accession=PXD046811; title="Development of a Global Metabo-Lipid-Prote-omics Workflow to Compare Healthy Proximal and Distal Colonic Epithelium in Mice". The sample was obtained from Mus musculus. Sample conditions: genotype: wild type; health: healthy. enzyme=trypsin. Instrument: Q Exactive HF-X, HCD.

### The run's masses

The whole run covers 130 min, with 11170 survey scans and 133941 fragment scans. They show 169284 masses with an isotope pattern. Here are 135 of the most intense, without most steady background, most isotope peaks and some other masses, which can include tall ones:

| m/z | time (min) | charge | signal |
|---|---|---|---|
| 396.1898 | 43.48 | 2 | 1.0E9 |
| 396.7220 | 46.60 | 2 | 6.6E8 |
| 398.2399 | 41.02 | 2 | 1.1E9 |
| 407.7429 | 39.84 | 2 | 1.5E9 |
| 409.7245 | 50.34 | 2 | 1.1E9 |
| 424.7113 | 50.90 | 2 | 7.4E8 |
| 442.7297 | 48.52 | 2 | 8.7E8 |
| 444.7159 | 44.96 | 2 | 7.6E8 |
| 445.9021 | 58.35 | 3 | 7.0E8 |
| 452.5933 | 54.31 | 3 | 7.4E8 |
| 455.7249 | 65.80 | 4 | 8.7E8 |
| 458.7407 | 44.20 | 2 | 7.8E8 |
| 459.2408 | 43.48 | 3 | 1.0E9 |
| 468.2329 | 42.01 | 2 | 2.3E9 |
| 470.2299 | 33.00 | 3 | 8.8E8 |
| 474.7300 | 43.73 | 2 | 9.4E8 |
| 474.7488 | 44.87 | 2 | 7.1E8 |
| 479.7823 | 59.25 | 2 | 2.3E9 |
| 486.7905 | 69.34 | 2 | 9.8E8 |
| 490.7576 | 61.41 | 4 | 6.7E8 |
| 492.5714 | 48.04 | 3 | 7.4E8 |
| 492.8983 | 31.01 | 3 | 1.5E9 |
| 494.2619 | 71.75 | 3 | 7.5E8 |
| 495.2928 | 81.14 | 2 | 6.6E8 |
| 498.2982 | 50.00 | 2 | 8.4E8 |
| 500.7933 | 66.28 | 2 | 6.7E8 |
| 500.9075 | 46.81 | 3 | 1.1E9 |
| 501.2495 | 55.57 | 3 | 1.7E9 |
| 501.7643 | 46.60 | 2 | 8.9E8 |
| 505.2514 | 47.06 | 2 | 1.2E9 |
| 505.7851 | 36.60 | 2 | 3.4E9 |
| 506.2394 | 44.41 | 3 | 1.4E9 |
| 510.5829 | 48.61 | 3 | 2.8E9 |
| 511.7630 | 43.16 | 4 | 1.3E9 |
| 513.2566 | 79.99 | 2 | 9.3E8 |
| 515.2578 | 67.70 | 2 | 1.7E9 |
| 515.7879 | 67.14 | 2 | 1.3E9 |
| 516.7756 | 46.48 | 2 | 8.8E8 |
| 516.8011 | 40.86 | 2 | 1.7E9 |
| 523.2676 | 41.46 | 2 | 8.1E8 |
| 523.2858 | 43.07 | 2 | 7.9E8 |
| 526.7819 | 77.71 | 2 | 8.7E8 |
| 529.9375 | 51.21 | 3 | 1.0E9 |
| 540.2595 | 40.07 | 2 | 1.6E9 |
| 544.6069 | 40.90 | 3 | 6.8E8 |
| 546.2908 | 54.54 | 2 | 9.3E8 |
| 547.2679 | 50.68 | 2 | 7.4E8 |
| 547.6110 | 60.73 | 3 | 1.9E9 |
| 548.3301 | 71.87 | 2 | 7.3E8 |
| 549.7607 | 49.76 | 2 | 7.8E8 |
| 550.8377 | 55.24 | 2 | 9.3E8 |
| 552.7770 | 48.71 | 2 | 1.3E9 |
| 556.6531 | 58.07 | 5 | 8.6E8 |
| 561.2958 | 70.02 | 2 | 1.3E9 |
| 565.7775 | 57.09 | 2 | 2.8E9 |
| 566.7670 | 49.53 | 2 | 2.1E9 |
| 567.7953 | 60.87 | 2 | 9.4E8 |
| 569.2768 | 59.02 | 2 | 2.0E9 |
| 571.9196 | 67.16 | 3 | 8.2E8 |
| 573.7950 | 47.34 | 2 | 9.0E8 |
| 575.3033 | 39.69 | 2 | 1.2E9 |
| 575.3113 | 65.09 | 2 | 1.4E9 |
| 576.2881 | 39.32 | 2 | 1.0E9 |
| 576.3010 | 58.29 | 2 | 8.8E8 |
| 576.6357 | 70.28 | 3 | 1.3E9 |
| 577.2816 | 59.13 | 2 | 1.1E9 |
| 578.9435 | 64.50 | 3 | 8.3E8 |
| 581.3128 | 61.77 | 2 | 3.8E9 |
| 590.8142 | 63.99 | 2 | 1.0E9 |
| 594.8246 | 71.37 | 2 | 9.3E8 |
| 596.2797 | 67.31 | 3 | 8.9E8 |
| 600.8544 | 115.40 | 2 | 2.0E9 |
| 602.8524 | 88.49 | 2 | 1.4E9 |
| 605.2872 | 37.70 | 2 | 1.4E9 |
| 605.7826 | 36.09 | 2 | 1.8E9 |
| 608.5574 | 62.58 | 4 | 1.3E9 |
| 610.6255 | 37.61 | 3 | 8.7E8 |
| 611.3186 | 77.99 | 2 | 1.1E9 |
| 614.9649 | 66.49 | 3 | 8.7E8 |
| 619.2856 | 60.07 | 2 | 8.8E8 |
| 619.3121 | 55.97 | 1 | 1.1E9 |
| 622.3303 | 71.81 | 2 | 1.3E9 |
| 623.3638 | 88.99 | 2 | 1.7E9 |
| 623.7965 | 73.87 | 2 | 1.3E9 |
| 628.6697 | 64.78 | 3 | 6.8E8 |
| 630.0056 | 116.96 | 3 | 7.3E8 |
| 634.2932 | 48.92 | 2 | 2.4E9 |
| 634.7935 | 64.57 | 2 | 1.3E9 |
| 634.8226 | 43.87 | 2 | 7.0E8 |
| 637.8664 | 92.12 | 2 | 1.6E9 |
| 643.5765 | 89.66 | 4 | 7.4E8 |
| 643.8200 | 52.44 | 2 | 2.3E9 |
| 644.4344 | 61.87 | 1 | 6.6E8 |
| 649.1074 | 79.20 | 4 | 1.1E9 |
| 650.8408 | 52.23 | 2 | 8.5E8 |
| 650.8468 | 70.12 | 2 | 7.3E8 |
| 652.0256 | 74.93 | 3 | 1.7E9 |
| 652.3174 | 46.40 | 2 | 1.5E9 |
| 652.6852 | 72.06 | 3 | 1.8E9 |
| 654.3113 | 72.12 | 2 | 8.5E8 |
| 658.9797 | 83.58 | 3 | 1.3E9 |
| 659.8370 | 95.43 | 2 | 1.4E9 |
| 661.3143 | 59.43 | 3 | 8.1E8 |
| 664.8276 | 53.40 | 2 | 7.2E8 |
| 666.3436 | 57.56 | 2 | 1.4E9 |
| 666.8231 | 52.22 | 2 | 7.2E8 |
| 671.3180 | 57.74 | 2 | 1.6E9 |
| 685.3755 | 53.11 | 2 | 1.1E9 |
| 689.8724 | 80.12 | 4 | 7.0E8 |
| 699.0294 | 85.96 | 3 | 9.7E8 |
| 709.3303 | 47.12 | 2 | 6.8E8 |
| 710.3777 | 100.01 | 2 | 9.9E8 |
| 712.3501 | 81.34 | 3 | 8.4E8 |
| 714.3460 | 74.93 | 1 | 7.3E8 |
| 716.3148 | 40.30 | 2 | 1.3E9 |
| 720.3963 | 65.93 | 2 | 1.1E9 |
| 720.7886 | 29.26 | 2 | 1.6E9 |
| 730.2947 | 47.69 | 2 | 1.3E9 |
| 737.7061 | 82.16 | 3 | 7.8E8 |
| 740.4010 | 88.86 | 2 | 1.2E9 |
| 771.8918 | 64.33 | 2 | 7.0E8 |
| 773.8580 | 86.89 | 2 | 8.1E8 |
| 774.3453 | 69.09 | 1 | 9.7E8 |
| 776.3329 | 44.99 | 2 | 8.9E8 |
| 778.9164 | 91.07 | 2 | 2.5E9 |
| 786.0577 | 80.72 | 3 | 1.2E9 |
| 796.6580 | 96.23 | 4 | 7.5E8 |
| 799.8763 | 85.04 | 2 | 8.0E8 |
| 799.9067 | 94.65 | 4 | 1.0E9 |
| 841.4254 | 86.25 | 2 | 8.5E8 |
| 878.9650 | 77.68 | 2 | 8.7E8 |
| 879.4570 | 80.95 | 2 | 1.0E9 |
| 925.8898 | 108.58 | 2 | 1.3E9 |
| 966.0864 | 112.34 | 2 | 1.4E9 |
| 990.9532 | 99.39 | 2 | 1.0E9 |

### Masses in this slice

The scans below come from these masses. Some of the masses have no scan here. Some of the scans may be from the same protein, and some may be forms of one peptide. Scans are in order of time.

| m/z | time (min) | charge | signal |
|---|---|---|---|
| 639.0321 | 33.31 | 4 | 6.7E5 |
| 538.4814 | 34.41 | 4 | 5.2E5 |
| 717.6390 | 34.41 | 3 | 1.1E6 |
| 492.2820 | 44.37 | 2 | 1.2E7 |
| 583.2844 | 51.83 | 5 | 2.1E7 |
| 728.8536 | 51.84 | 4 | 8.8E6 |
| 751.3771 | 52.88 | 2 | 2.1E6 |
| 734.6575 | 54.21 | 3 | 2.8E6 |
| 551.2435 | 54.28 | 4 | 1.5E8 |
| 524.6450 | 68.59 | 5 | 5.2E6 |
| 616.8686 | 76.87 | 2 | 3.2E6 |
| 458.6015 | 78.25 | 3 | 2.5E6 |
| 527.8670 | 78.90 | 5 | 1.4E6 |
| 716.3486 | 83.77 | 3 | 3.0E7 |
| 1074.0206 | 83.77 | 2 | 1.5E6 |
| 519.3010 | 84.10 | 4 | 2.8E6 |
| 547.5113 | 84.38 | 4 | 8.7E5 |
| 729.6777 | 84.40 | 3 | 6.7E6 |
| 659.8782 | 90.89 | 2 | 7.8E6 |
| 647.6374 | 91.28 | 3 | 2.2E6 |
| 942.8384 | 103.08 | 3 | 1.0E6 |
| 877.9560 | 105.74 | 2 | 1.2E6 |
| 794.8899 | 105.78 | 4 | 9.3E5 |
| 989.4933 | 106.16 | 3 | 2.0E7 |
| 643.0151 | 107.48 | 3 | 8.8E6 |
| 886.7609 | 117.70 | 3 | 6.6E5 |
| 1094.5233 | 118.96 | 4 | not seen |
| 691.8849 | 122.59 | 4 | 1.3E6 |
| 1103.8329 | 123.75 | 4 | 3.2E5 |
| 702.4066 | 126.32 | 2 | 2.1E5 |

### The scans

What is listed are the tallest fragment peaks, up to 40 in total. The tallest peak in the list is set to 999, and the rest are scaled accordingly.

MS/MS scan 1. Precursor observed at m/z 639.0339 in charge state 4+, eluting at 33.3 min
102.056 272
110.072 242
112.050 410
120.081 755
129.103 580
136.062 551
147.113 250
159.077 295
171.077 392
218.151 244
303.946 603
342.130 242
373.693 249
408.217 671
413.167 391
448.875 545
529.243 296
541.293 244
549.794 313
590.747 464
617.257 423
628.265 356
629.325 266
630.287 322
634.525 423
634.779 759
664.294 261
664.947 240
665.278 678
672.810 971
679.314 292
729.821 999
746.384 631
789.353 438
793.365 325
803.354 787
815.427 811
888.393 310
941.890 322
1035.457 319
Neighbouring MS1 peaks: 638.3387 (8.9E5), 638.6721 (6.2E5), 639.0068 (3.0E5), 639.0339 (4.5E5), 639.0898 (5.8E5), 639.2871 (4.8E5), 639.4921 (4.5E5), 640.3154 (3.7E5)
Interpreted peaks: 679.314 y6, 941.890 y16^2, 628.265 y16^3, 342.130 b3-NH3, 413.167 b4-NH3, 803.354 b14-NH3^2, 634.525 precursor-H2O^4, 634.779 precursor-NH3^4, 102.056 imm(E), 110.072 imm(H)
Peptide candidates:
1. QTEALQN[+0.9840]QAQHQEDDHSQMGTR - 0.35
Source protein: a variant or close relative of Pyridoxal-dependent decarboxylase domain-containing protein 1 (Pdxdc1, Q99K01), if the peptide is right

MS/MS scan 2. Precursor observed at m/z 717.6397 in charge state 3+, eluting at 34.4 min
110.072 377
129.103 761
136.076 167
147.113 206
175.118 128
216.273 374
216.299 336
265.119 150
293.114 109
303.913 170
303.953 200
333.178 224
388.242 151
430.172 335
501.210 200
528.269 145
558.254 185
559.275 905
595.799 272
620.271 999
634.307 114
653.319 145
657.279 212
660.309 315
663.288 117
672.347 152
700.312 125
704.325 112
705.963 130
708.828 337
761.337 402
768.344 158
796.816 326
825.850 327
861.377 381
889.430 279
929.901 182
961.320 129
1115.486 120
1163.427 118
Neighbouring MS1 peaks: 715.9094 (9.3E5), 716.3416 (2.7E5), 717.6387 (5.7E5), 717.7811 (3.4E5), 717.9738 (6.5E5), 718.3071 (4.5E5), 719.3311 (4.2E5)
Interpreted peaks: 147.113 y1 +K, 333.178 y3 +GE, 559.275 y5 +PE, 761.337 y7 +SD, 889.430 y8 +K, 595.799 y11^2 +TSL, 653.319 y12^2 +D, 768.344 y14^2 +DD, 825.850 y15^2 +N[+0.9840], 861.377 y16^2 +A, 929.901 y17^2 +H, 620.271 y17^3, 663.288 y18^3 +E, 293.114 b2 +YE, 430.172 b3 +H, 501.210 b4 +A, 961.320 b8, 796.816 b14^2, 129.103 y1-H2O, 657.279 y6-NH3, 265.119 a2, 110.072 imm(H), 136.076 imm(Y)
Peptide candidates:
1. YEHAN[+0.9840]DDDTSLKSDPEGEK - 0.98
Source protein: Pyridoxal-dependent decarboxylase domain-containing protein 1 (Pdxdc1, Q99K01)

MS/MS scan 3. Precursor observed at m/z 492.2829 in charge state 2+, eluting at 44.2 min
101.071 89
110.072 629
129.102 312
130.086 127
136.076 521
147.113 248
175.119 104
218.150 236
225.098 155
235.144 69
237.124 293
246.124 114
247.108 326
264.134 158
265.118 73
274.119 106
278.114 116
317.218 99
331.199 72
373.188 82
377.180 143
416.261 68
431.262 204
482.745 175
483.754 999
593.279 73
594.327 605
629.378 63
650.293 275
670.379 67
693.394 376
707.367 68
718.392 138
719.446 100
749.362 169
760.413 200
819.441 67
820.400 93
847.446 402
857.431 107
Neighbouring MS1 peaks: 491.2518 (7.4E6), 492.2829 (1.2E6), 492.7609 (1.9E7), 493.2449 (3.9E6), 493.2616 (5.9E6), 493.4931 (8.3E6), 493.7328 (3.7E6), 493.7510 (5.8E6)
Interpreted peaks: 147.113 y1 +K, 331.199 y3 +PS, 719.446 y6 +FLK, 265.118 b2 +TY, 129.102 y1-H2O, 130.086 y1-NH3, 247.108 b2-H2O, 819.441 b7-H2O, 237.124 a2, 136.076 imm(Y)
Peptide candidates:
1. TYFLKPSK - 0.90
Source protein: Protein NipSnap homolog 3B (Nipsnap3b, Q9CQE1)
Likely co-fragmented peptide: QYVYNVAK, charge 2, m/z 492.76; its peaks: 218.150 y2, 317.218 y3, 431.262 y4, 594.327 y5, 693.394 y6

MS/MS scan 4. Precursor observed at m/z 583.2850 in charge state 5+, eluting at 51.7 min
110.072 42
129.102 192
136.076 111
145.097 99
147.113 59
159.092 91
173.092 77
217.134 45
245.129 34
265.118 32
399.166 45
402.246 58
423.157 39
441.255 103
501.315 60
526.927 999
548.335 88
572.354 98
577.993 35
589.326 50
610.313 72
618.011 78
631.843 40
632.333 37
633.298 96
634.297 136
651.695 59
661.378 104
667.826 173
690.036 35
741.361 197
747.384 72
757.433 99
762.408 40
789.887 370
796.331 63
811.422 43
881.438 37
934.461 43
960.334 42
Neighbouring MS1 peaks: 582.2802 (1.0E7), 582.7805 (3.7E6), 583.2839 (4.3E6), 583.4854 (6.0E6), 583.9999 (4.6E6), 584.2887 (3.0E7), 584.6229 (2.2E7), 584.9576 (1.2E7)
Interpreted peaks: 147.113 y1 +K, 548.335 y10^2, 661.378 y12^2 +PE, 441.255 y12^3, 762.408 y14^2 +SD, 618.011 y17^3 +SLK, 651.695 y18^3 +T, 690.036 y19^3 +D, 423.157 b7^2, 960.334 b8 +D, 796.331 b14^2, 129.102 y1-H2O, 265.118 a2, 110.072 imm(H), 136.076 imm(Y)
Peptide candidates:
1. YEHANDDDTSLKSDPEGEKIHTGLLK - 0.90
Source protein: Pyridoxal-dependent decarboxylase domain-containing protein 1 (Pdxdc1, Q99K01)
Likely co-fragmented peptide: KKPFVYTQGQAVLNR, charge 3, m/z 583.67; its peaks: 402.246 y3, 501.315 y4, 572.354 y5, 757.433 y7

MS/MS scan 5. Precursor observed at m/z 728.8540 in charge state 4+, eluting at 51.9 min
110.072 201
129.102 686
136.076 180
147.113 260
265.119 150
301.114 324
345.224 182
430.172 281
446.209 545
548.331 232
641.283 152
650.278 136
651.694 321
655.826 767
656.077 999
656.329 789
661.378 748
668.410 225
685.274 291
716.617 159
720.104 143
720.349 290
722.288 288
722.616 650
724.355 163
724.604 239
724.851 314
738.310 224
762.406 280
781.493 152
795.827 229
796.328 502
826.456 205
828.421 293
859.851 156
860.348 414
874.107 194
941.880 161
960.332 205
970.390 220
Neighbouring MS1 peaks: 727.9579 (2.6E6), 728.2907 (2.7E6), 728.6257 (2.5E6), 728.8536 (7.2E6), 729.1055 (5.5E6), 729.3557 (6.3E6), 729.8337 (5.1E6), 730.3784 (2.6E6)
Same neutral mass as scan 4, in a different charge state and at about the same time. Recurring here: that scan's b8, b14^2, y1, y10^2, y12^2, y14^2 and y18^3.
Interpreted peaks: 147.113 y1 +K, 668.410 y6, 781.493 y7 +I, 548.331 y10^2 +GEK, 661.378 y12^2 +PE, 762.406 y14^2 +SD, 826.456 y15^2 +K, 651.694 y18^3 +TSL, 828.421 y23^3, 874.107 y24^3 +H, 655.826 y24^4, 430.172 b3 +YEH, 960.332 b8, 796.328 b14^2, 129.102 y1-H2O, 265.119 a2, 724.355 precursor-H2O^4, 724.604 precursor-NH3^4, 301.114 internal-AND, 110.072 imm(H), 136.076 imm(Y), 656.077 y24^4 iso1, 656.329 y24^4 iso2, 724.851 precursor-NH3^4 iso1
Peptide candidates:
1. YEHANDDDTSLKSDPEGEKIHTGLLK - 0.90
Source protein: Pyridoxal-dependent decarboxylase domain-containing protein 1 (Pdxdc1, Q99K01)

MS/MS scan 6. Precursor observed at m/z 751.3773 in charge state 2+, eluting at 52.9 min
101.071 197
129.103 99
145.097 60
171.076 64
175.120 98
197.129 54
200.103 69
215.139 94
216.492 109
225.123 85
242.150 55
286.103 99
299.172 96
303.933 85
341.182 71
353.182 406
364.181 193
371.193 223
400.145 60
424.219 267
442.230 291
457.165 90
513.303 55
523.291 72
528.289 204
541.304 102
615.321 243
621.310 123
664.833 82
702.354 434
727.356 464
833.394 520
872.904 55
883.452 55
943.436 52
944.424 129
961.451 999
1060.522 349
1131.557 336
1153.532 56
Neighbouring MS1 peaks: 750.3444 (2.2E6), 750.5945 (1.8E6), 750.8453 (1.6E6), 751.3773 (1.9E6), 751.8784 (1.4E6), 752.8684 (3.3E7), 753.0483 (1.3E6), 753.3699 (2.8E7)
Interpreted peaks: 175.120 y1 +R, 528.289 y5, 615.321 y6 +S, 702.354 y7 +S, 833.394 y8 +M, 961.451 y9 +Q, 1060.522 y10 +V, 1131.557 y11 +A, 371.193 b3 +ELQ, 442.230 b4 +A, 541.304 b5 +V, 943.436 y9-H2O, 944.424 y9-NH3, 621.310 y12-H2O^2, 225.123 b2-H2O, 353.182 b3-H2O, 424.219 b4-H2O, 523.291 b5-H2O, 215.139 a2, 513.303 a5, 200.103 internal-QA, 242.150 internal-LQ, 299.172 internal-QAV, 101.071 imm(Q)
Peptide candidates:
1. ELQAVQMSSPNAAR - 0.99
Source protein: Galactoside alpha-(1,2)-fucosyltransferase 2 (Fut2, Q9JL27)

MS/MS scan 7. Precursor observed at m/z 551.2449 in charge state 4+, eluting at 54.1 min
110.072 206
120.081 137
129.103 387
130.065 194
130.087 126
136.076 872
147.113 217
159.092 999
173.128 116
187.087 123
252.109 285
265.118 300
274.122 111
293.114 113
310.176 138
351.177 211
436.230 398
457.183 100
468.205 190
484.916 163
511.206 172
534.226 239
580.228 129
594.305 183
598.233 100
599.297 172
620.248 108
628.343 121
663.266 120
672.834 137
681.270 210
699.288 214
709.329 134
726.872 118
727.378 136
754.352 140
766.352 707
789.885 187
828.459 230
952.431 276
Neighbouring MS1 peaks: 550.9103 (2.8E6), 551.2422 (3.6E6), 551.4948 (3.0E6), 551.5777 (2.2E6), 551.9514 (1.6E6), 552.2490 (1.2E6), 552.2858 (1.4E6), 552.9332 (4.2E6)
Interpreted peaks: 147.113 y1 +K, 599.297 y10^2, 672.834 y11^2 +F, 789.885 y13^2 +AY, 293.114 b2 +YE, 129.103 y1-H2O, 130.087 y1-NH3, 265.118 a2, 110.072 imm(H), 120.081 imm(F), 136.076 imm(Y)
Peptide candidates:
1. YENGC[+57.0215]AYFHEEEREGLAK - 0.90
Source protein: Pyridoxal-dependent decarboxylase domain-containing protein 1 (Pdxdc1, Q99K01)
Likely co-fragmented peptide: NHVC[+57.0215]STWGDFHYK, charge 3, m/z 550.91; its peaks: 252.109 b2, 310.176 y2, 351.177 b3, 511.206 b4, 594.305 y4, 699.288 b6, 709.329 y5, 766.352 y6, 952.431 y7

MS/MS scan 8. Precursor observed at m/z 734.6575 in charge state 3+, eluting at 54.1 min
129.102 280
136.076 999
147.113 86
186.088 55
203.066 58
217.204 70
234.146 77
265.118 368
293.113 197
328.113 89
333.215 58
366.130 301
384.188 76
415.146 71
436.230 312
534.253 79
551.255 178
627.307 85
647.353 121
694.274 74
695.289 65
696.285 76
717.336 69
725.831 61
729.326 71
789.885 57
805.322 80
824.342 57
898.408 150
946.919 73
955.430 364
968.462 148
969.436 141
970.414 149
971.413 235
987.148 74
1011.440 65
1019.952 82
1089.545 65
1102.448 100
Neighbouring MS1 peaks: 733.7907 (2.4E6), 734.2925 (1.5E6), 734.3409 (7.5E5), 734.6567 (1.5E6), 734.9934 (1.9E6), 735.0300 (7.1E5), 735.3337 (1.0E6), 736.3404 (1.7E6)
Same neutral mass as scan 7, in a different charge state and at about the same time. The peaks in common include scan 7's b2, y1 and y13^2.
Interpreted peaks: 147.113 y1 +K, 789.885 y13^2, 898.408 y15^2 +GC[+57.0215], 955.430 y16^2 +N, 1019.952 y17^2 +E, 293.113 b2 +YE, 129.102 y1-H2O, 946.919 y16-NH3^2, 1011.440 y17-NH3^2, 265.118 a2, 136.076 imm(Y)
Peptide candidates:
1. YENGC[+57.0215]AYFHEEEREGLAK - 0.90
Source protein: Pyridoxal-dependent decarboxylase domain-containing protein 1 (Pdxdc1, Q99K01)

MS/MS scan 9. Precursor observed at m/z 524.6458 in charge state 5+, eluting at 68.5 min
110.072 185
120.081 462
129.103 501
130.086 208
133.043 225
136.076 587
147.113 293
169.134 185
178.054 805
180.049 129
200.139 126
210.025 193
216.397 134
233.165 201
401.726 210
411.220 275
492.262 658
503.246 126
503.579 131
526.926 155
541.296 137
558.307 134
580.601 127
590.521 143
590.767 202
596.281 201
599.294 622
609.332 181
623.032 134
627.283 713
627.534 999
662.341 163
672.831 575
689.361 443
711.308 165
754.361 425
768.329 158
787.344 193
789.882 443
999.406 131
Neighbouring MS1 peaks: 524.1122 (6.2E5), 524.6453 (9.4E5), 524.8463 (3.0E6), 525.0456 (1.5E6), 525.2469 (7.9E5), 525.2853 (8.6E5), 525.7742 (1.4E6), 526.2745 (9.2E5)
Interpreted peaks: 147.113 y1 +K, 401.726 y7^2, 599.294 y10^2 +HEE, 672.831 y11^2 +F, 754.361 y12^2 +Y, 503.246 y12^3, 789.882 y13^2 +A, 526.926 y13^3, 129.103 y1-H2O, 130.086 y1-NH3, 200.139 y2-H2O, 233.165 a2, 596.281 internal-FRYE, 110.072 imm(H), 120.081 imm(F), 133.043 imm(C(cam)), 136.076 imm(Y), 503.579 y12^3 iso1
Peptide candidates:
1. IFRYEN[+0.9840]GC[+57.0215]AYFHEEEREGLAK - 0.40
Source protein: Pyridoxal-dependent decarboxylase domain-containing protein 1 (Pdxdc1, Q99K01), if the peptide is right

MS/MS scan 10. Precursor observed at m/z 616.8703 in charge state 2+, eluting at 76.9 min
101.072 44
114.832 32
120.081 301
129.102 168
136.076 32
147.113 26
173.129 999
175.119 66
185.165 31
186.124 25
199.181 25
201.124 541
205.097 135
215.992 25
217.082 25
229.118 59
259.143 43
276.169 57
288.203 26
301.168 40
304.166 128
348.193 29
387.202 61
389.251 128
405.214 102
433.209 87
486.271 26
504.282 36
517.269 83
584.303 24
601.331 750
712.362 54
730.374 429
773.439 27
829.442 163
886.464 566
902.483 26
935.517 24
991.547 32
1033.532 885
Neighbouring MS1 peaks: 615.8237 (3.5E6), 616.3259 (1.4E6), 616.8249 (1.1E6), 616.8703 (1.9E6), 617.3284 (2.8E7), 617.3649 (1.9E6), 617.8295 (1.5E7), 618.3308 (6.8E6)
Interpreted peaks: 147.113 y1 +K, 991.547 y8, 389.251 b3 +KLF, 129.102 y1-H2O, 120.081 imm(F)
Peptide candidates:
1. KLFLEIVNEK - 0.55
Source protein: Monoacylglycerol lipase ABHD6 (Abhd6, Q8R2Y0), if the peptide is right
Likely co-fragmented peptide: TVFGVEPDLTR, charge 2, m/z 617.33; its peaks: 175.119 y1, 201.124 b2, 276.169 y2, 348.193 b3, 405.214 b4, 504.282 b5, 601.331 y5, 730.374 b7, 829.442 y7, 886.464 y8, 1033.532 y9

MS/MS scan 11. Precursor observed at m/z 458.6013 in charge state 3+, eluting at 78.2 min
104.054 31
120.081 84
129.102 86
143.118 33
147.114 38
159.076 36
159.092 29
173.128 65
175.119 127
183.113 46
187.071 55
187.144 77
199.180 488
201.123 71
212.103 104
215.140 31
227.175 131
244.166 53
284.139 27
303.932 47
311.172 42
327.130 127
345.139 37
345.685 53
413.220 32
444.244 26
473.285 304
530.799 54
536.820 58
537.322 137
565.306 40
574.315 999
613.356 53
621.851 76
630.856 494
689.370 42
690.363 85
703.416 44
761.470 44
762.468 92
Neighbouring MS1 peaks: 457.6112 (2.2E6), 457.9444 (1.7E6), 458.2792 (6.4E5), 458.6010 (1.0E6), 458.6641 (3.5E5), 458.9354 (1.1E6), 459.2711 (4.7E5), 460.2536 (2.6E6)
Interpreted peaks: 175.119 y1 +R, 473.285 y7^2, 530.799 y8^2 +D, 574.315 y9^2 +S, 630.856 y10^2 +L, 227.175 b2 +IL, 613.356 y4-NH3, 565.306 y9-H2O^2, 621.851 y10-H2O^2, 199.180 a2, 173.128 internal-LS-CO, 183.113 internal-LS-H2O, 187.144 internal-TL-CO, 201.123 internal-LS, 215.140 internal-TL, 159.092 imm(W)
Peptide candidates:
1. ILSDTTLWLRR - 0.99
Source protein: Pyridoxal-dependent decarboxylase domain-containing protein 1 (Pdxdc1, Q99K01)

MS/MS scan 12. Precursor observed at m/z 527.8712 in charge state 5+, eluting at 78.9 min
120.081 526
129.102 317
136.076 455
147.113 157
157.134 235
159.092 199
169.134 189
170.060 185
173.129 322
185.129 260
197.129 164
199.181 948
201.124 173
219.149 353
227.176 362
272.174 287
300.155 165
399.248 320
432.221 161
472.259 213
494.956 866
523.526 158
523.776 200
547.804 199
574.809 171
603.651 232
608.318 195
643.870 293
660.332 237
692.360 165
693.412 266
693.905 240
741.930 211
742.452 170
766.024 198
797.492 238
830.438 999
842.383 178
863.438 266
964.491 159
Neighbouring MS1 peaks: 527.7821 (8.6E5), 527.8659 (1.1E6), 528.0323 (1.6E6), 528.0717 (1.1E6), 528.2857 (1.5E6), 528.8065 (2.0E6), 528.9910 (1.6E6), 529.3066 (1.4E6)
Interpreted peaks: 608.318 y6, 766.024 y21^3, 227.176 b2 +IL, 199.181 a2, 120.081 imm(F), 136.076 imm(Y)
Peptide candidates:
1. ILLAMEHGNHFSLGC[+57.0215]PHLGYAAAR - 0.60
Source protein: Sphingosine kinase 2 (Sphk2, Q9JIA7), if the peptide is right

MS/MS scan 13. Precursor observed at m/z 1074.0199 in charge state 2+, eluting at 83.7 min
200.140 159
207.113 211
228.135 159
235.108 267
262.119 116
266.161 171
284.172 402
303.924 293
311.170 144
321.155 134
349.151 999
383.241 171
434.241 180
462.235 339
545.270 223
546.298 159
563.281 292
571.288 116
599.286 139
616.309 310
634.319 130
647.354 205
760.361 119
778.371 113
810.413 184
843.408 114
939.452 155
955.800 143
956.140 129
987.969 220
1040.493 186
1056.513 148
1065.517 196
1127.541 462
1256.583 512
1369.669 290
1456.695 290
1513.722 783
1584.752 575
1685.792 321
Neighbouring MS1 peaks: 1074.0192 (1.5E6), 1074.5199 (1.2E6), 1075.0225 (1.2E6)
Interpreted peaks: 284.172 y2 +HK, 383.241 y3 +V, 546.298 y4 +Y, 647.354 y5 +T, 810.413 y6 +Y, 939.452 y7 +E, 1040.493 y8 +T, 1127.541 y9 +S, 1256.583 y10 +E, 1369.669 y11 +L, 1456.695 y12 +S, 1513.722 y13 +G, 1584.752 y14 +A, 1685.792 y15 +T, 843.408 y15^2, 235.108 b2 +SF, 349.151 b3 +N, 462.235 b4 +L, 563.281 b5 +T, 634.319 b6 +A, 778.371 b8 +GS, 266.161 y2-H2O, 545.270 b5-H2O, 616.309 b6-H2O, 760.361 b8-H2O, 207.113 a2, 321.155 a3, 434.241 a4, 1065.517 precursor-NH3^2, 200.140 internal-NL-CO, 228.135 internal-NL, 262.119 internal-FN
Peptide candidates:
1. SFNLTAGSLESTEYTYVHK - 0.99
Source protein: Pyridoxal-dependent decarboxylase domain-containing protein 1 (Pdxdc1, Q99K01)

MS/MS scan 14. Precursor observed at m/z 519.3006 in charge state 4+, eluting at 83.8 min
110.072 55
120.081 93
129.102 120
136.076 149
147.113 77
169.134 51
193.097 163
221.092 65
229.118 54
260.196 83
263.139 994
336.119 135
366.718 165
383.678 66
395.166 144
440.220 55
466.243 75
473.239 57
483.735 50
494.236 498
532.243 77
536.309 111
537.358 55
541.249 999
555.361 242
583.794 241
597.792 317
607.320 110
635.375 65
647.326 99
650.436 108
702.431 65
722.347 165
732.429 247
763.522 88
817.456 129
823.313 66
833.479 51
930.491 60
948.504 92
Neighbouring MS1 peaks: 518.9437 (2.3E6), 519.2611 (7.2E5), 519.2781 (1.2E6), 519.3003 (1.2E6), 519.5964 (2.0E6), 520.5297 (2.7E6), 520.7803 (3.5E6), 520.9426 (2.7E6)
Interpreted peaks: 147.113 y1 +K, 537.358 b5, 650.436 b6 +L, 763.522 b7 +L, 129.102 y1-H2O, 597.792 y13-H2O^2, 647.326 y14-H2O^2, 817.456 y17-NH3^2, 110.072 imm(H)
Peptide candidates:
1. GRLPLLLVANAGTAAVGHTDK - 0.60
Source protein: Pyridoxal-dependent decarboxylase domain-containing protein 1 (Pdxdc1, Q99K01), if the peptide is right

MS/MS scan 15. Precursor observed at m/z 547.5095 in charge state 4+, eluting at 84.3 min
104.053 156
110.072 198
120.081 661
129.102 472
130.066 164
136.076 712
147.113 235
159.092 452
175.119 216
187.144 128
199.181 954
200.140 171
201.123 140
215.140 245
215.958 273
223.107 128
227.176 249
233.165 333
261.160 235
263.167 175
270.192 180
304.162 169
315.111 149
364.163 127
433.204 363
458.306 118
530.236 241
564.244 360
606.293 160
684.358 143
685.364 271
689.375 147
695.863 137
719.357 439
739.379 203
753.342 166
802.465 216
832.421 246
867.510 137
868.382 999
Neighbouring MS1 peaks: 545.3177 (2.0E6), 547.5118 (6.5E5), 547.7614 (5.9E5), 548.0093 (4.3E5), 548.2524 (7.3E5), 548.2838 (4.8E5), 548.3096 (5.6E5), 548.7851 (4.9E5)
Interpreted peaks: 175.119 y1 +R, 304.162 y2 +E, 433.204 y3 +E, 564.244 y4 +M, 270.192 b2 +RI, 719.357 b11^2, 104.053 imm(M), 110.072 imm(H), 136.076 imm(Y), 159.092 imm(W)
Peptide candidates:
1. RIPWQNYHLNDWMEER - 0.90
Source protein: Galactoside alpha-(1,2)-fucosyltransferase 2 (Fut2, Q9JL27) (or a close relative)

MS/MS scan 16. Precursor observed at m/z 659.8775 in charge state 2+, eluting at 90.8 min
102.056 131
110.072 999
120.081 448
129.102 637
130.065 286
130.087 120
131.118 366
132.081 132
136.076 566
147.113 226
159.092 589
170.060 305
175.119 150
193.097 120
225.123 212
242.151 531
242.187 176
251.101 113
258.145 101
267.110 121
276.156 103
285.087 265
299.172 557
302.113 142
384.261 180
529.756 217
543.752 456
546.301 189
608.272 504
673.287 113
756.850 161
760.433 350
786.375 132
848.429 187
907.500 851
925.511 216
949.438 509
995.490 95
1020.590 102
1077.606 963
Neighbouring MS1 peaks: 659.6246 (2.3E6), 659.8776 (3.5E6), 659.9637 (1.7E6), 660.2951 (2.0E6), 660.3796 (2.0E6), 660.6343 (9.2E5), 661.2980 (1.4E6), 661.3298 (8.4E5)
Interpreted peaks: 175.119 y1 +R, 546.301 y5, 760.433 y7 +TI, 907.500 y8 +F, 1020.590 y9 +I, 1077.606 y10 +G, 242.151 b2 +LQ, 299.172 b3 +G, 225.123 b2-NH3, 258.145 internal-SIG, 120.081 imm(F)
Peptide candidates:
1. LQGIFTINSIGR - 0.99
Source protein: Galactoside alpha-(1,2)-fucosyltransferase 2 (Fut2, Q9JL27)

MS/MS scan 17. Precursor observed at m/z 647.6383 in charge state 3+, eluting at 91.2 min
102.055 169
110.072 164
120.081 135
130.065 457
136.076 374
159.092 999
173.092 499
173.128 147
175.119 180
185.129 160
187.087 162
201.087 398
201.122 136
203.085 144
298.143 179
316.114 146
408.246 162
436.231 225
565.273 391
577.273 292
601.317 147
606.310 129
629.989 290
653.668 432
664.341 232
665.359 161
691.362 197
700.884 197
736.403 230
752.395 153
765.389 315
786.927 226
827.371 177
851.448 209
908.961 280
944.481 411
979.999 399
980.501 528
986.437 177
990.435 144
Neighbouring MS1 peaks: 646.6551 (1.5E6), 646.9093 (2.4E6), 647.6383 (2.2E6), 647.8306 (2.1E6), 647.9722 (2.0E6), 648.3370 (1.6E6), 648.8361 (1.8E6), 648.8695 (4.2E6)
Interpreted peaks: 175.119 y1 +R, 436.231 y4 +FGG, 565.273 y5 +E, 664.341 y6 +V, 765.389 y7 +T, 173.092 b2 +TA, 827.371 b8, 990.435 b9 +Y, 577.273 y10-H2O^2, 102.055 imm(E), 110.072 imm(H), 120.081 imm(F), 136.076 imm(Y), 159.092 imm(W)
Peptide candidates:
1. TAHSEMIGYWTVEFGGR - 0.99
Source protein: Protein NipSnap homolog 3B (Nipsnap3b, Q9CQE1)

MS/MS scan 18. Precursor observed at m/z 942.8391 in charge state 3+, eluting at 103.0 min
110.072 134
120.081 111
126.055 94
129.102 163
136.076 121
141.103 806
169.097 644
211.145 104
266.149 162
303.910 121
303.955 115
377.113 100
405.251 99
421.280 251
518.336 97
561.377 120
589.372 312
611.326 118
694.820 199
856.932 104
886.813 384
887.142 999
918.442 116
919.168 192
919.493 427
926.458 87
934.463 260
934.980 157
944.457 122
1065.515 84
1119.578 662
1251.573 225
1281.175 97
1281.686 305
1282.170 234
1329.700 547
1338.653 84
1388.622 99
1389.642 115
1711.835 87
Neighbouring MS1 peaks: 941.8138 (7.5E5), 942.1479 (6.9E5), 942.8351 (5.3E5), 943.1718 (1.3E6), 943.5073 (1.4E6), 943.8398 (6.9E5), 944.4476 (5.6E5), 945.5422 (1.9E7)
Interpreted peaks: 611.326 y6, 918.442 y9 +GSY, 1065.515 y10 +F, 1251.573 y12 +GE, 1388.622 y13 +H, 694.820 y13^2, 1711.835 y16 +PIL, 1119.578 y22^2, 1281.175 y25^2 +PLL, 1329.700 y26^2 +P, 169.097 b2 +AP, 266.149 b3 +P, 589.372 b6 +PLL, 141.103 a2, 561.377 a6, 211.145 internal-PL, 405.251 internal-PPPL, 421.280 internal-PPLL, 518.336 internal-PPPLL, 110.072 imm(H), 120.081 imm(F), 136.076 imm(Y)
Peptide candidates:
1. APPPLLPVAASTPILHGEFGSYPANGPR - 0.90
Source protein: Sphingosine kinase 2 (Sphk2, Q9JIA7)

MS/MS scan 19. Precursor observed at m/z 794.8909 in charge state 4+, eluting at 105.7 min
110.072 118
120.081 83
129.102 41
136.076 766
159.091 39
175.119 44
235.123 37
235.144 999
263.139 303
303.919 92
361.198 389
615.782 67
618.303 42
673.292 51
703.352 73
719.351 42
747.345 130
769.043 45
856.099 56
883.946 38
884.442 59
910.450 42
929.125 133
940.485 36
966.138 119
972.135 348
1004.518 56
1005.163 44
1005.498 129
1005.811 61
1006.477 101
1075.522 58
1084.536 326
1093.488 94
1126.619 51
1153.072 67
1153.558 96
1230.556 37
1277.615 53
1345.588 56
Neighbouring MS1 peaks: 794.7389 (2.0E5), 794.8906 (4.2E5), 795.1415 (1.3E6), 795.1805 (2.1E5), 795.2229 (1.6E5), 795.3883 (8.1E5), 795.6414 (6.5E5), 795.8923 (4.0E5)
Interpreted peaks: 175.119 y1 +R, 361.198 y2 +W, 703.352 y5 +VQD, 1093.488 y9, 1230.556 y10 +H, 615.782 y10^2, 1345.588 y11 +D, 673.292 y11^2, 1084.536 y19^2, 1153.072 y20^2 +H, 769.043 y20^3, 929.125 y24^3, 972.135 y25^3 +E, 1005.163 y26^3 +V, 263.139 b2 +YV, 1075.522 y19-H2O^2, 235.144 a2, 110.072 imm(H), 120.081 imm(F), 136.076 imm(Y), 159.091 imm(W), 1005.498 y26^3 iso1
Peptide candidates:
1. YVEGYFLHPTGLEILVDHSSTDVQDWR - 0.90
Source protein: Diamine oxidase [copper-containing] (Aoc1, Q8JZQ5)

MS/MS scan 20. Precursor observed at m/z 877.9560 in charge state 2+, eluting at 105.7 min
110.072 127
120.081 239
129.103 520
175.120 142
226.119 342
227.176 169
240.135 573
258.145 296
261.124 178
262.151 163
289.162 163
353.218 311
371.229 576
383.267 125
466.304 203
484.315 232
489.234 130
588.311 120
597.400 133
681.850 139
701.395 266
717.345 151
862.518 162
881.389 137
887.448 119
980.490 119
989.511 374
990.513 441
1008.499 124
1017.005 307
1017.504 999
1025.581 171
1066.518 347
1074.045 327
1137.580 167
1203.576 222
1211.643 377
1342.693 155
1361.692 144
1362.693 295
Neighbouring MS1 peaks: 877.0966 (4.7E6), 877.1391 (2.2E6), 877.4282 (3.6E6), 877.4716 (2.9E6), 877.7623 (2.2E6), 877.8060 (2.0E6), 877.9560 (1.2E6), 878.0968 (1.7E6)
Interpreted peaks: 175.120 y1 +R, 862.518 y8, 1025.581 y9 +Y, 1211.643 y11 +GE, 1342.693 y12 +M, 120.081 imm(F)
Peptide candidates:
1. LGNQMGEYATLFALAR - 0.90
Source protein: Galactoside alpha-(1,2)-fucosyltransferase 2 (Fut2, Q9JL27) (or a close relative)
Likely co-fragmented peptide: EKLILPYVELDLHSYDLGIENR, charge 3, m/z 877.13; its peaks: 258.145 b2, 289.162 y2, 371.229 b3, 484.315 b4, 588.311 y5, 597.400 b5, 701.395 y6, 1066.518 y9, 1203.576 y10

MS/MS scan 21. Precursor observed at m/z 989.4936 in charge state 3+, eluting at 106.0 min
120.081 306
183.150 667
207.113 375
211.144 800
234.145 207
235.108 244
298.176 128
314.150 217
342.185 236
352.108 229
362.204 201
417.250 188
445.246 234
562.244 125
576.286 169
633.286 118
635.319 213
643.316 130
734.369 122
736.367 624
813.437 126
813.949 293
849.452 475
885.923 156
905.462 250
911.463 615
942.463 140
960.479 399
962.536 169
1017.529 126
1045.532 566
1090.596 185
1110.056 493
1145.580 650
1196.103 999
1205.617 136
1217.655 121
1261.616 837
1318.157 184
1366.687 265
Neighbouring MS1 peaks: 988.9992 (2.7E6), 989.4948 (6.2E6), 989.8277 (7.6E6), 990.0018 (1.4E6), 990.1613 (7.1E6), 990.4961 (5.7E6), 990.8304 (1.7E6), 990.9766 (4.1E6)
Interpreted peaks: 234.145 y2 +SK, 362.204 y3 +Q, 635.319 y5 +C[+57.0215]I, 736.367 y6 +T, 849.452 y7 +I, 962.536 y8 +L, 1090.596 y9 +Q, 1205.617 y10 +D, 960.479 y17^2, 1045.532 y19^2 +GL, 1110.056 y20^2 +E, 1145.580 y21^2 +A, 1196.103 y22^2 +T, 1261.616 y23^2 +M, 1318.157 y24^2 +L, 1366.687 y25^2 +P, 911.463 y25^3, 235.108 b2 +FS, 445.246 b4 +PL, 576.286 b5 +M, 314.150 b3-H2O, 207.113 a2, 417.250 a4, 183.150 internal-PL-CO, 211.144 internal-PL, 298.176 internal-SPL, 342.185 internal-PLM, 643.316 internal-PLMTAE, 120.081 imm(F)
Peptide candidates:
1. FSPLMTAEGLGTRGEDVDQLITC[+57.0215]IQSK - 0.99
Source protein: Pyridoxal-dependent decarboxylase domain-containing protein 1 (Pdxdc1, Q99K01)

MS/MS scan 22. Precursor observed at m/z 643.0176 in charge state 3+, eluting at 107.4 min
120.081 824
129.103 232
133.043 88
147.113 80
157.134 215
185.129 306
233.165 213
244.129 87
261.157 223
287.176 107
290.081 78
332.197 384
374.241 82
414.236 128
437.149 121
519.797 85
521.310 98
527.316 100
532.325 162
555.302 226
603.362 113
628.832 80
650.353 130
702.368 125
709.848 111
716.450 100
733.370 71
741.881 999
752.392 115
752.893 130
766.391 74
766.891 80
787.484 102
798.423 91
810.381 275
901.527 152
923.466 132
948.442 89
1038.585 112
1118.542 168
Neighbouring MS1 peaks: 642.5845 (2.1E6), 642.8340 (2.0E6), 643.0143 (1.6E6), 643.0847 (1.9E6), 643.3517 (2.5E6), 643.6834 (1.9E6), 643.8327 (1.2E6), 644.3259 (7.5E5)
Interpreted peaks: 532.325 y4, 603.362 y5 +A, 716.450 y6 +L, 787.484 y7 +A, 901.527 y8 +N, 1038.585 y9 +H, 519.797 y9^2, 628.832 y11^2 +SM, 741.881 y13^2 +PE, 798.423 y14^2 +I, 185.129 b2 +LA, 332.197 b3 +F, 733.370 y13-NH3^2, 157.134 a2, 120.081 imm(F)
Peptide candidates:
1. LAFIPESMHNALAPIFR - 0.90
Source protein: Galactoside alpha-(1,2)-fucosyltransferase 2 (Fut2, Q9JL27)
Likely co-fragmented peptide: RIGNNFMDGLKDGIILC[+57.0215]EFINK, charge 4, m/z 642.58; its peaks: 147.113 y1, 261.157 y2, 374.241 y3, 521.310 y4, 555.302 b5, 650.353 y5, 702.368 b6, 810.381 y6, 923.466 y7, 948.442 b8, 1118.542 b10

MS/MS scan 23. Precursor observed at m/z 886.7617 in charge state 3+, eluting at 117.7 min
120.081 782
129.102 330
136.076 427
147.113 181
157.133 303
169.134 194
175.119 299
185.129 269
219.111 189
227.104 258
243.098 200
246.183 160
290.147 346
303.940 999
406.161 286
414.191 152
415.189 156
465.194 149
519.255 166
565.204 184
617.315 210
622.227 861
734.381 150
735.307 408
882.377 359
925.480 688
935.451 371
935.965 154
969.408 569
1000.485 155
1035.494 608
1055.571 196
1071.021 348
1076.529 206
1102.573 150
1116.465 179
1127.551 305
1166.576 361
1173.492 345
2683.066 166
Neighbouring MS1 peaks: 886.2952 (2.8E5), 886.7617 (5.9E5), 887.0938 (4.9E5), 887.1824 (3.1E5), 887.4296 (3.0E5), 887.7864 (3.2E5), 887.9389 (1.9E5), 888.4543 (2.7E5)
Interpreted peaks: 175.119 y1 +R, 290.147 y2 +D, 565.204 y4 +C[+57.0215]D, 622.227 y5 +G, 735.307 y6 +L, 882.377 y7 +F, 969.408 y8 +S, 1116.465 y9 +F, 1173.492 y10 +G, 185.129 b2 +AI, 1055.571 b9, 1127.551 b20^2, 734.381 b13-H2O^2, 157.133 a2, 120.081 imm(F)
Peptide candidates:
1. AITPLHQFFLDTTGFSFLGC[+57.0215]DDR - 0.99
Source protein: Diamine oxidase [copper-containing] (Aoc1, Q8JZQ5)

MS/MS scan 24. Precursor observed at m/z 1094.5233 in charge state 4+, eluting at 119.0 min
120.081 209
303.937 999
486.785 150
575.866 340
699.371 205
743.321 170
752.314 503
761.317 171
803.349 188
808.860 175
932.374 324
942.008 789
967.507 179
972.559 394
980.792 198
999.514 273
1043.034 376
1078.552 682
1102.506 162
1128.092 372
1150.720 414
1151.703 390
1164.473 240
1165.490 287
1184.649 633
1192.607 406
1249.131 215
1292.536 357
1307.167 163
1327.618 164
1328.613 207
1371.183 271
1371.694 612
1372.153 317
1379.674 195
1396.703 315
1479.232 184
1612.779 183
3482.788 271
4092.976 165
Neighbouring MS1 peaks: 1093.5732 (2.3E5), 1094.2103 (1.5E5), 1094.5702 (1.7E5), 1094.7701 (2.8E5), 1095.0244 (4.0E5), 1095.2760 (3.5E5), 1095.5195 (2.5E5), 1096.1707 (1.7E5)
Interpreted peaks: 972.559 y8, 486.785 y8^2, 1184.649 y10 +PD, 1396.703 y12 +PD, 942.008 y16^2, 999.514 y17^2 +D, 1043.034 y18^2 +S, 1078.552 y19^2 +A, 1128.092 y20^2 +V, 1192.607 y21^2 +E, 1249.131 y22^2 +L, 1371.183 y24^2 +ED, 803.349 b7, 932.374 b8 +E, 1164.473 b10 +TM, 1292.536 b11 +Q, 761.317 b13^2 +QT, 1379.674 y12-NH3, 752.314 b13-H2O^2, 808.860 b14-H2O^2, 699.371 internal-PLYLPD, 120.081 imm(F), 1371.694 y24^2 iso1
Peptide candidates:
1. REMDGDVETMQQTIEDLEVASDPLYLPDPDPTKFPINR - 0.90
Source protein: DCC-interacting protein 13-alpha (Appl1, Q8K3H0)

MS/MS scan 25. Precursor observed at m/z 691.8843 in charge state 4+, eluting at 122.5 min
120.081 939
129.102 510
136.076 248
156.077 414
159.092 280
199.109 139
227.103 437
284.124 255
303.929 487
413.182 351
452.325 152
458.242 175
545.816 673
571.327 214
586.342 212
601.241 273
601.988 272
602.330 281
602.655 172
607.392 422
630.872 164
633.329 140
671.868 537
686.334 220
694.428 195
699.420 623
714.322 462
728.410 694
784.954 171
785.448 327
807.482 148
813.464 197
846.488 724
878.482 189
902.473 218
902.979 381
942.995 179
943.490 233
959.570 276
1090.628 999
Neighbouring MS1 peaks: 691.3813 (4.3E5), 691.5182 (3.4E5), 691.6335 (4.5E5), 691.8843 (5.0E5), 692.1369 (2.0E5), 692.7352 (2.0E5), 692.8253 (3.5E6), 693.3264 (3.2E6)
Interpreted peaks: 156.077 y1 +H, 607.392 y5, 694.428 y6 +S, 1090.628 y10, 545.816 y10^2, 630.872 y12^2 +GI, 902.473 y16^2, 601.988 y16^3, 699.420 b7, 846.488 b8 +F, 959.570 b9 +L, 199.109 internal-PE-CO, 227.103 internal-PE, 284.124 internal-PAD, 413.182 internal-PEW, 452.325 internal-PLLK, 458.242 internal-PAAAF, 571.327 internal-PAAAFL, 601.241 internal-PEWMG, 120.081 imm(F), 159.092 imm(W), 902.979 y16^2 iso1
Peptide candidates:
1. IFKPAAAFLPEWMGIPADLSPLLKH with an M+2 precursor - 0.90
Source protein: Galactoside alpha-(1,2)-fucosyltransferase 2 (Fut2, Q9JL27)

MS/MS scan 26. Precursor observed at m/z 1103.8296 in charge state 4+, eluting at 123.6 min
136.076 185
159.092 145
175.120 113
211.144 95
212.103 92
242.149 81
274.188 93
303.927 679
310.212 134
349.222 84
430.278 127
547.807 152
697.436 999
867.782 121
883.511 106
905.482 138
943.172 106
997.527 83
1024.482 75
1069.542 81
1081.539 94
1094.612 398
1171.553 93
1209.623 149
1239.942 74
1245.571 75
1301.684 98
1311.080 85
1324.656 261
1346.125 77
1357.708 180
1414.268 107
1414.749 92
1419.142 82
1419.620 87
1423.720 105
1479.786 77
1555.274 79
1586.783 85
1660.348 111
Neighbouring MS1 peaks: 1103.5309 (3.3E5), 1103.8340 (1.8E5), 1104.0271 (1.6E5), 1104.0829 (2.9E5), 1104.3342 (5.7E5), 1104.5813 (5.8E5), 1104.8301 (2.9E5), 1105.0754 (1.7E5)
Interpreted peaks: 175.120 y1 +R, 274.188 y2 +V, 430.278 y4 +GV, 697.436 y7 +PGI, 349.222 y7^2, 883.511 y8 +W, 1094.612 y10 +PN, 547.807 y10^2, 1209.623 y11 +D, 1324.656 y12 +D, 1423.720 y13 +V, 1586.783 y14 +Y, 211.144 b2 +LP, 310.212 b3 +V, 212.103 internal-PN, 242.149 internal-LQ, 136.076 imm(Y), 159.092 imm(W)
Peptide candidates:
1. LPVLTC[+57.0215]TLQLREEFKQEVEGTAGLLYVDDPNWPGIGVVR - 0.90
Source protein: Pyridoxal-dependent decarboxylase domain-containing protein 1 (Pdxdc1, Q99K01)

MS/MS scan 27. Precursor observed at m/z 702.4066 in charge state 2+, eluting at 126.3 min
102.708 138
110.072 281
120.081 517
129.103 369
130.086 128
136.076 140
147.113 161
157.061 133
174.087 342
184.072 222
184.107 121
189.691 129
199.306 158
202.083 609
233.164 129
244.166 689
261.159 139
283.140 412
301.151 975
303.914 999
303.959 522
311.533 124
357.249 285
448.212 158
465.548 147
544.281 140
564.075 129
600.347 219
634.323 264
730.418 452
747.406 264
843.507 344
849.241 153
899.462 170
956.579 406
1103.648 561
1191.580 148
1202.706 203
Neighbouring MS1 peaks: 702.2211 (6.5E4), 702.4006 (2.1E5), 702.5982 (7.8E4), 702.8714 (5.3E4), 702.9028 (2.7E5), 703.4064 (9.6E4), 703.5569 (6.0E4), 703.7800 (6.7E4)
Interpreted peaks: 147.113 y1 +K, 244.166 y2 +P, 357.249 y3 +L, 730.418 y6 +EML, 843.507 y7 +I, 956.579 y8 +L, 1103.648 y9 +F, 1202.706 y10 +V, 202.083 b2 +NS, 301.151 b3 +V, 448.212 b4 +F, 129.103 y1-H2O, 130.086 y1-NH3, 184.072 b2-H2O, 283.140 b3-H2O, 544.281 b5-NH3, 174.087 a2, 233.164 internal-FL-CO, 261.159 internal-FL, 120.081 imm(F)
Peptide candidates:
1. NSVFLIEMLLPK - 0.90
Source protein: Diamine oxidase [copper-containing] (Aoc1, Q8JZQ5)

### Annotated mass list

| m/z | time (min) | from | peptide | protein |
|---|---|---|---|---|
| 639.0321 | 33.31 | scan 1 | QTEALQN[+0.9840]QAQHQEDDHSQMGTR (only a guess) | a variant or close relative of Pdxdc1, if the peptide is right |
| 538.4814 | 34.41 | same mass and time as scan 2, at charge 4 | YEHAN[+0.9840]DDDTSLKSDPEGEK | Pdxdc1 |
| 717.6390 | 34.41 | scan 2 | YEHAN[+0.9840]DDDTSLKSDPEGEK | Pdxdc1 |
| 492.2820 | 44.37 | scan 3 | TYFLKPSK | Nipsnap3b |
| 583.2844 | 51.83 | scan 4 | YEHANDDDTSLKSDPEGEKIHTGLLK | Pdxdc1 |
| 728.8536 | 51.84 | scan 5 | YEHANDDDTSLKSDPEGEKIHTGLLK | Pdxdc1 |
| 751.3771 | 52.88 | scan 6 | ELQAVQMSSPNAAR | Fut2 |
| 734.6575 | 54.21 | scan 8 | YENGC[+57.0215]AYFHEEEREGLAK | Pdxdc1 |
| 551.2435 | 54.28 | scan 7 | YENGC[+57.0215]AYFHEEEREGLAK | Pdxdc1 |
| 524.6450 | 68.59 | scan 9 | IFRYEN[+0.9840]GC[+57.0215]AYFHEEEREGLAK (only a guess) | Pdxdc1, if the peptide is right |
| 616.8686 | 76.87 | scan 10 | KLFLEIVNEK (uncertain) | Abhd6, if the peptide is right |
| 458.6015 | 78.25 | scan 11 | ILSDTTLWLRR | Pdxdc1 |
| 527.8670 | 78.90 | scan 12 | ILLAMEHGNHFSLGC[+57.0215]PHLGYAAAR (uncertain) | Sphk2, if the peptide is right |
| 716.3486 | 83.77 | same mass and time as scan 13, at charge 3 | SFNLTAGSLESTEYTYVHK | Pdxdc1 |
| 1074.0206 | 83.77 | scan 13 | SFNLTAGSLESTEYTYVHK | Pdxdc1 |
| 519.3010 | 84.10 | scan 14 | GRLPLLLVANAGTAAVGHTDK (uncertain) | Pdxdc1, if the peptide is right |
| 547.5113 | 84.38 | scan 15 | RIPWQNYHLNDWMEER | Fut2 (or a close relative) |
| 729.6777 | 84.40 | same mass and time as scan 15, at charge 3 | RIPWQNYHLNDWMEER | Fut2 (or a close relative) |
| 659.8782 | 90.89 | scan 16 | LQGIFTINSIGR | Fut2 |
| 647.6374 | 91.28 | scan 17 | TAHSEMIGYWTVEFGGR | Nipsnap3b |
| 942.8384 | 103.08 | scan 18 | APPPLLPVAASTPILHGEFGSYPANGPR | Sphk2 |
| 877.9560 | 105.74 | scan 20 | LGNQMGEYATLFALAR | Fut2 (or a close relative) |
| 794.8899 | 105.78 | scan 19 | YVEGYFLHPTGLEILVDHSSTDVQDWR | Aoc1 |
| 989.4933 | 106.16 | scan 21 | FSPLMTAEGLGTRGEDVDQLITC[+57.0215]IQSK | Pdxdc1 |
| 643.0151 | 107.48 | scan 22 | LAFIPESMHNALAPIFR | Fut2 |
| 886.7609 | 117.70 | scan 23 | AITPLHQFFLDTTGFSFLGC[+57.0215]DDR | Aoc1 |
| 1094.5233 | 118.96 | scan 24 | REMDGDVETMQQTIEDLEVASDPLYLPDPDPTKFPINR | Appl1 |
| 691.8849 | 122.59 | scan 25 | IFKPAAAFLPEWMGIPADLSPLLKH with an M+2 precursor | Fut2 |
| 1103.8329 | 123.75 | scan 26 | LPVLTC[+57.0215]TLQLREEFKQEVEGTAGLLYVDDPNWPGIGVVR | Pdxdc1 |
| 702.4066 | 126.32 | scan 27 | NSVFLIEMLLPK | Aoc1 |

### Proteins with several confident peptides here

- Scans 2, 4, 5, 7, 8, 11, 13, 21 and 26: 7 peptides of Pyridoxal-dependent decarboxylase domain-containing protein 1 (Pdxdc1, Q99K01). These scans cover residues 117-127, 131-148, 459-550 and 662-680 of its 787 residues. Scans 1, 9 and 14 may belong here too.
- Scans 3 and 17: 2 peptides of Protein NipSnap homolog 3B (Nipsnap3b, Q9CQE1). These scans cover residues 41-48 and 64-80 of its 247 residues.
- Scans 6, 15, 16, 20, 22 and 25: 6 peptides of Galactoside alpha-(1,2)-fucosyltransferase 2 (Fut2, Q9JL27). These scans cover residues 42-55, 64-91, 96-112, 125-140 and 323-347 of its 347 residues. 2 of the peptides could also come from a close relative.
- Scans 19, 23 and 27: 3 peptides of Diamine oxidase [copper-containing] (Aoc1, Q8JZQ5). These scans cover residues 67-78, 158-180 and 206-232 of its 751 residues.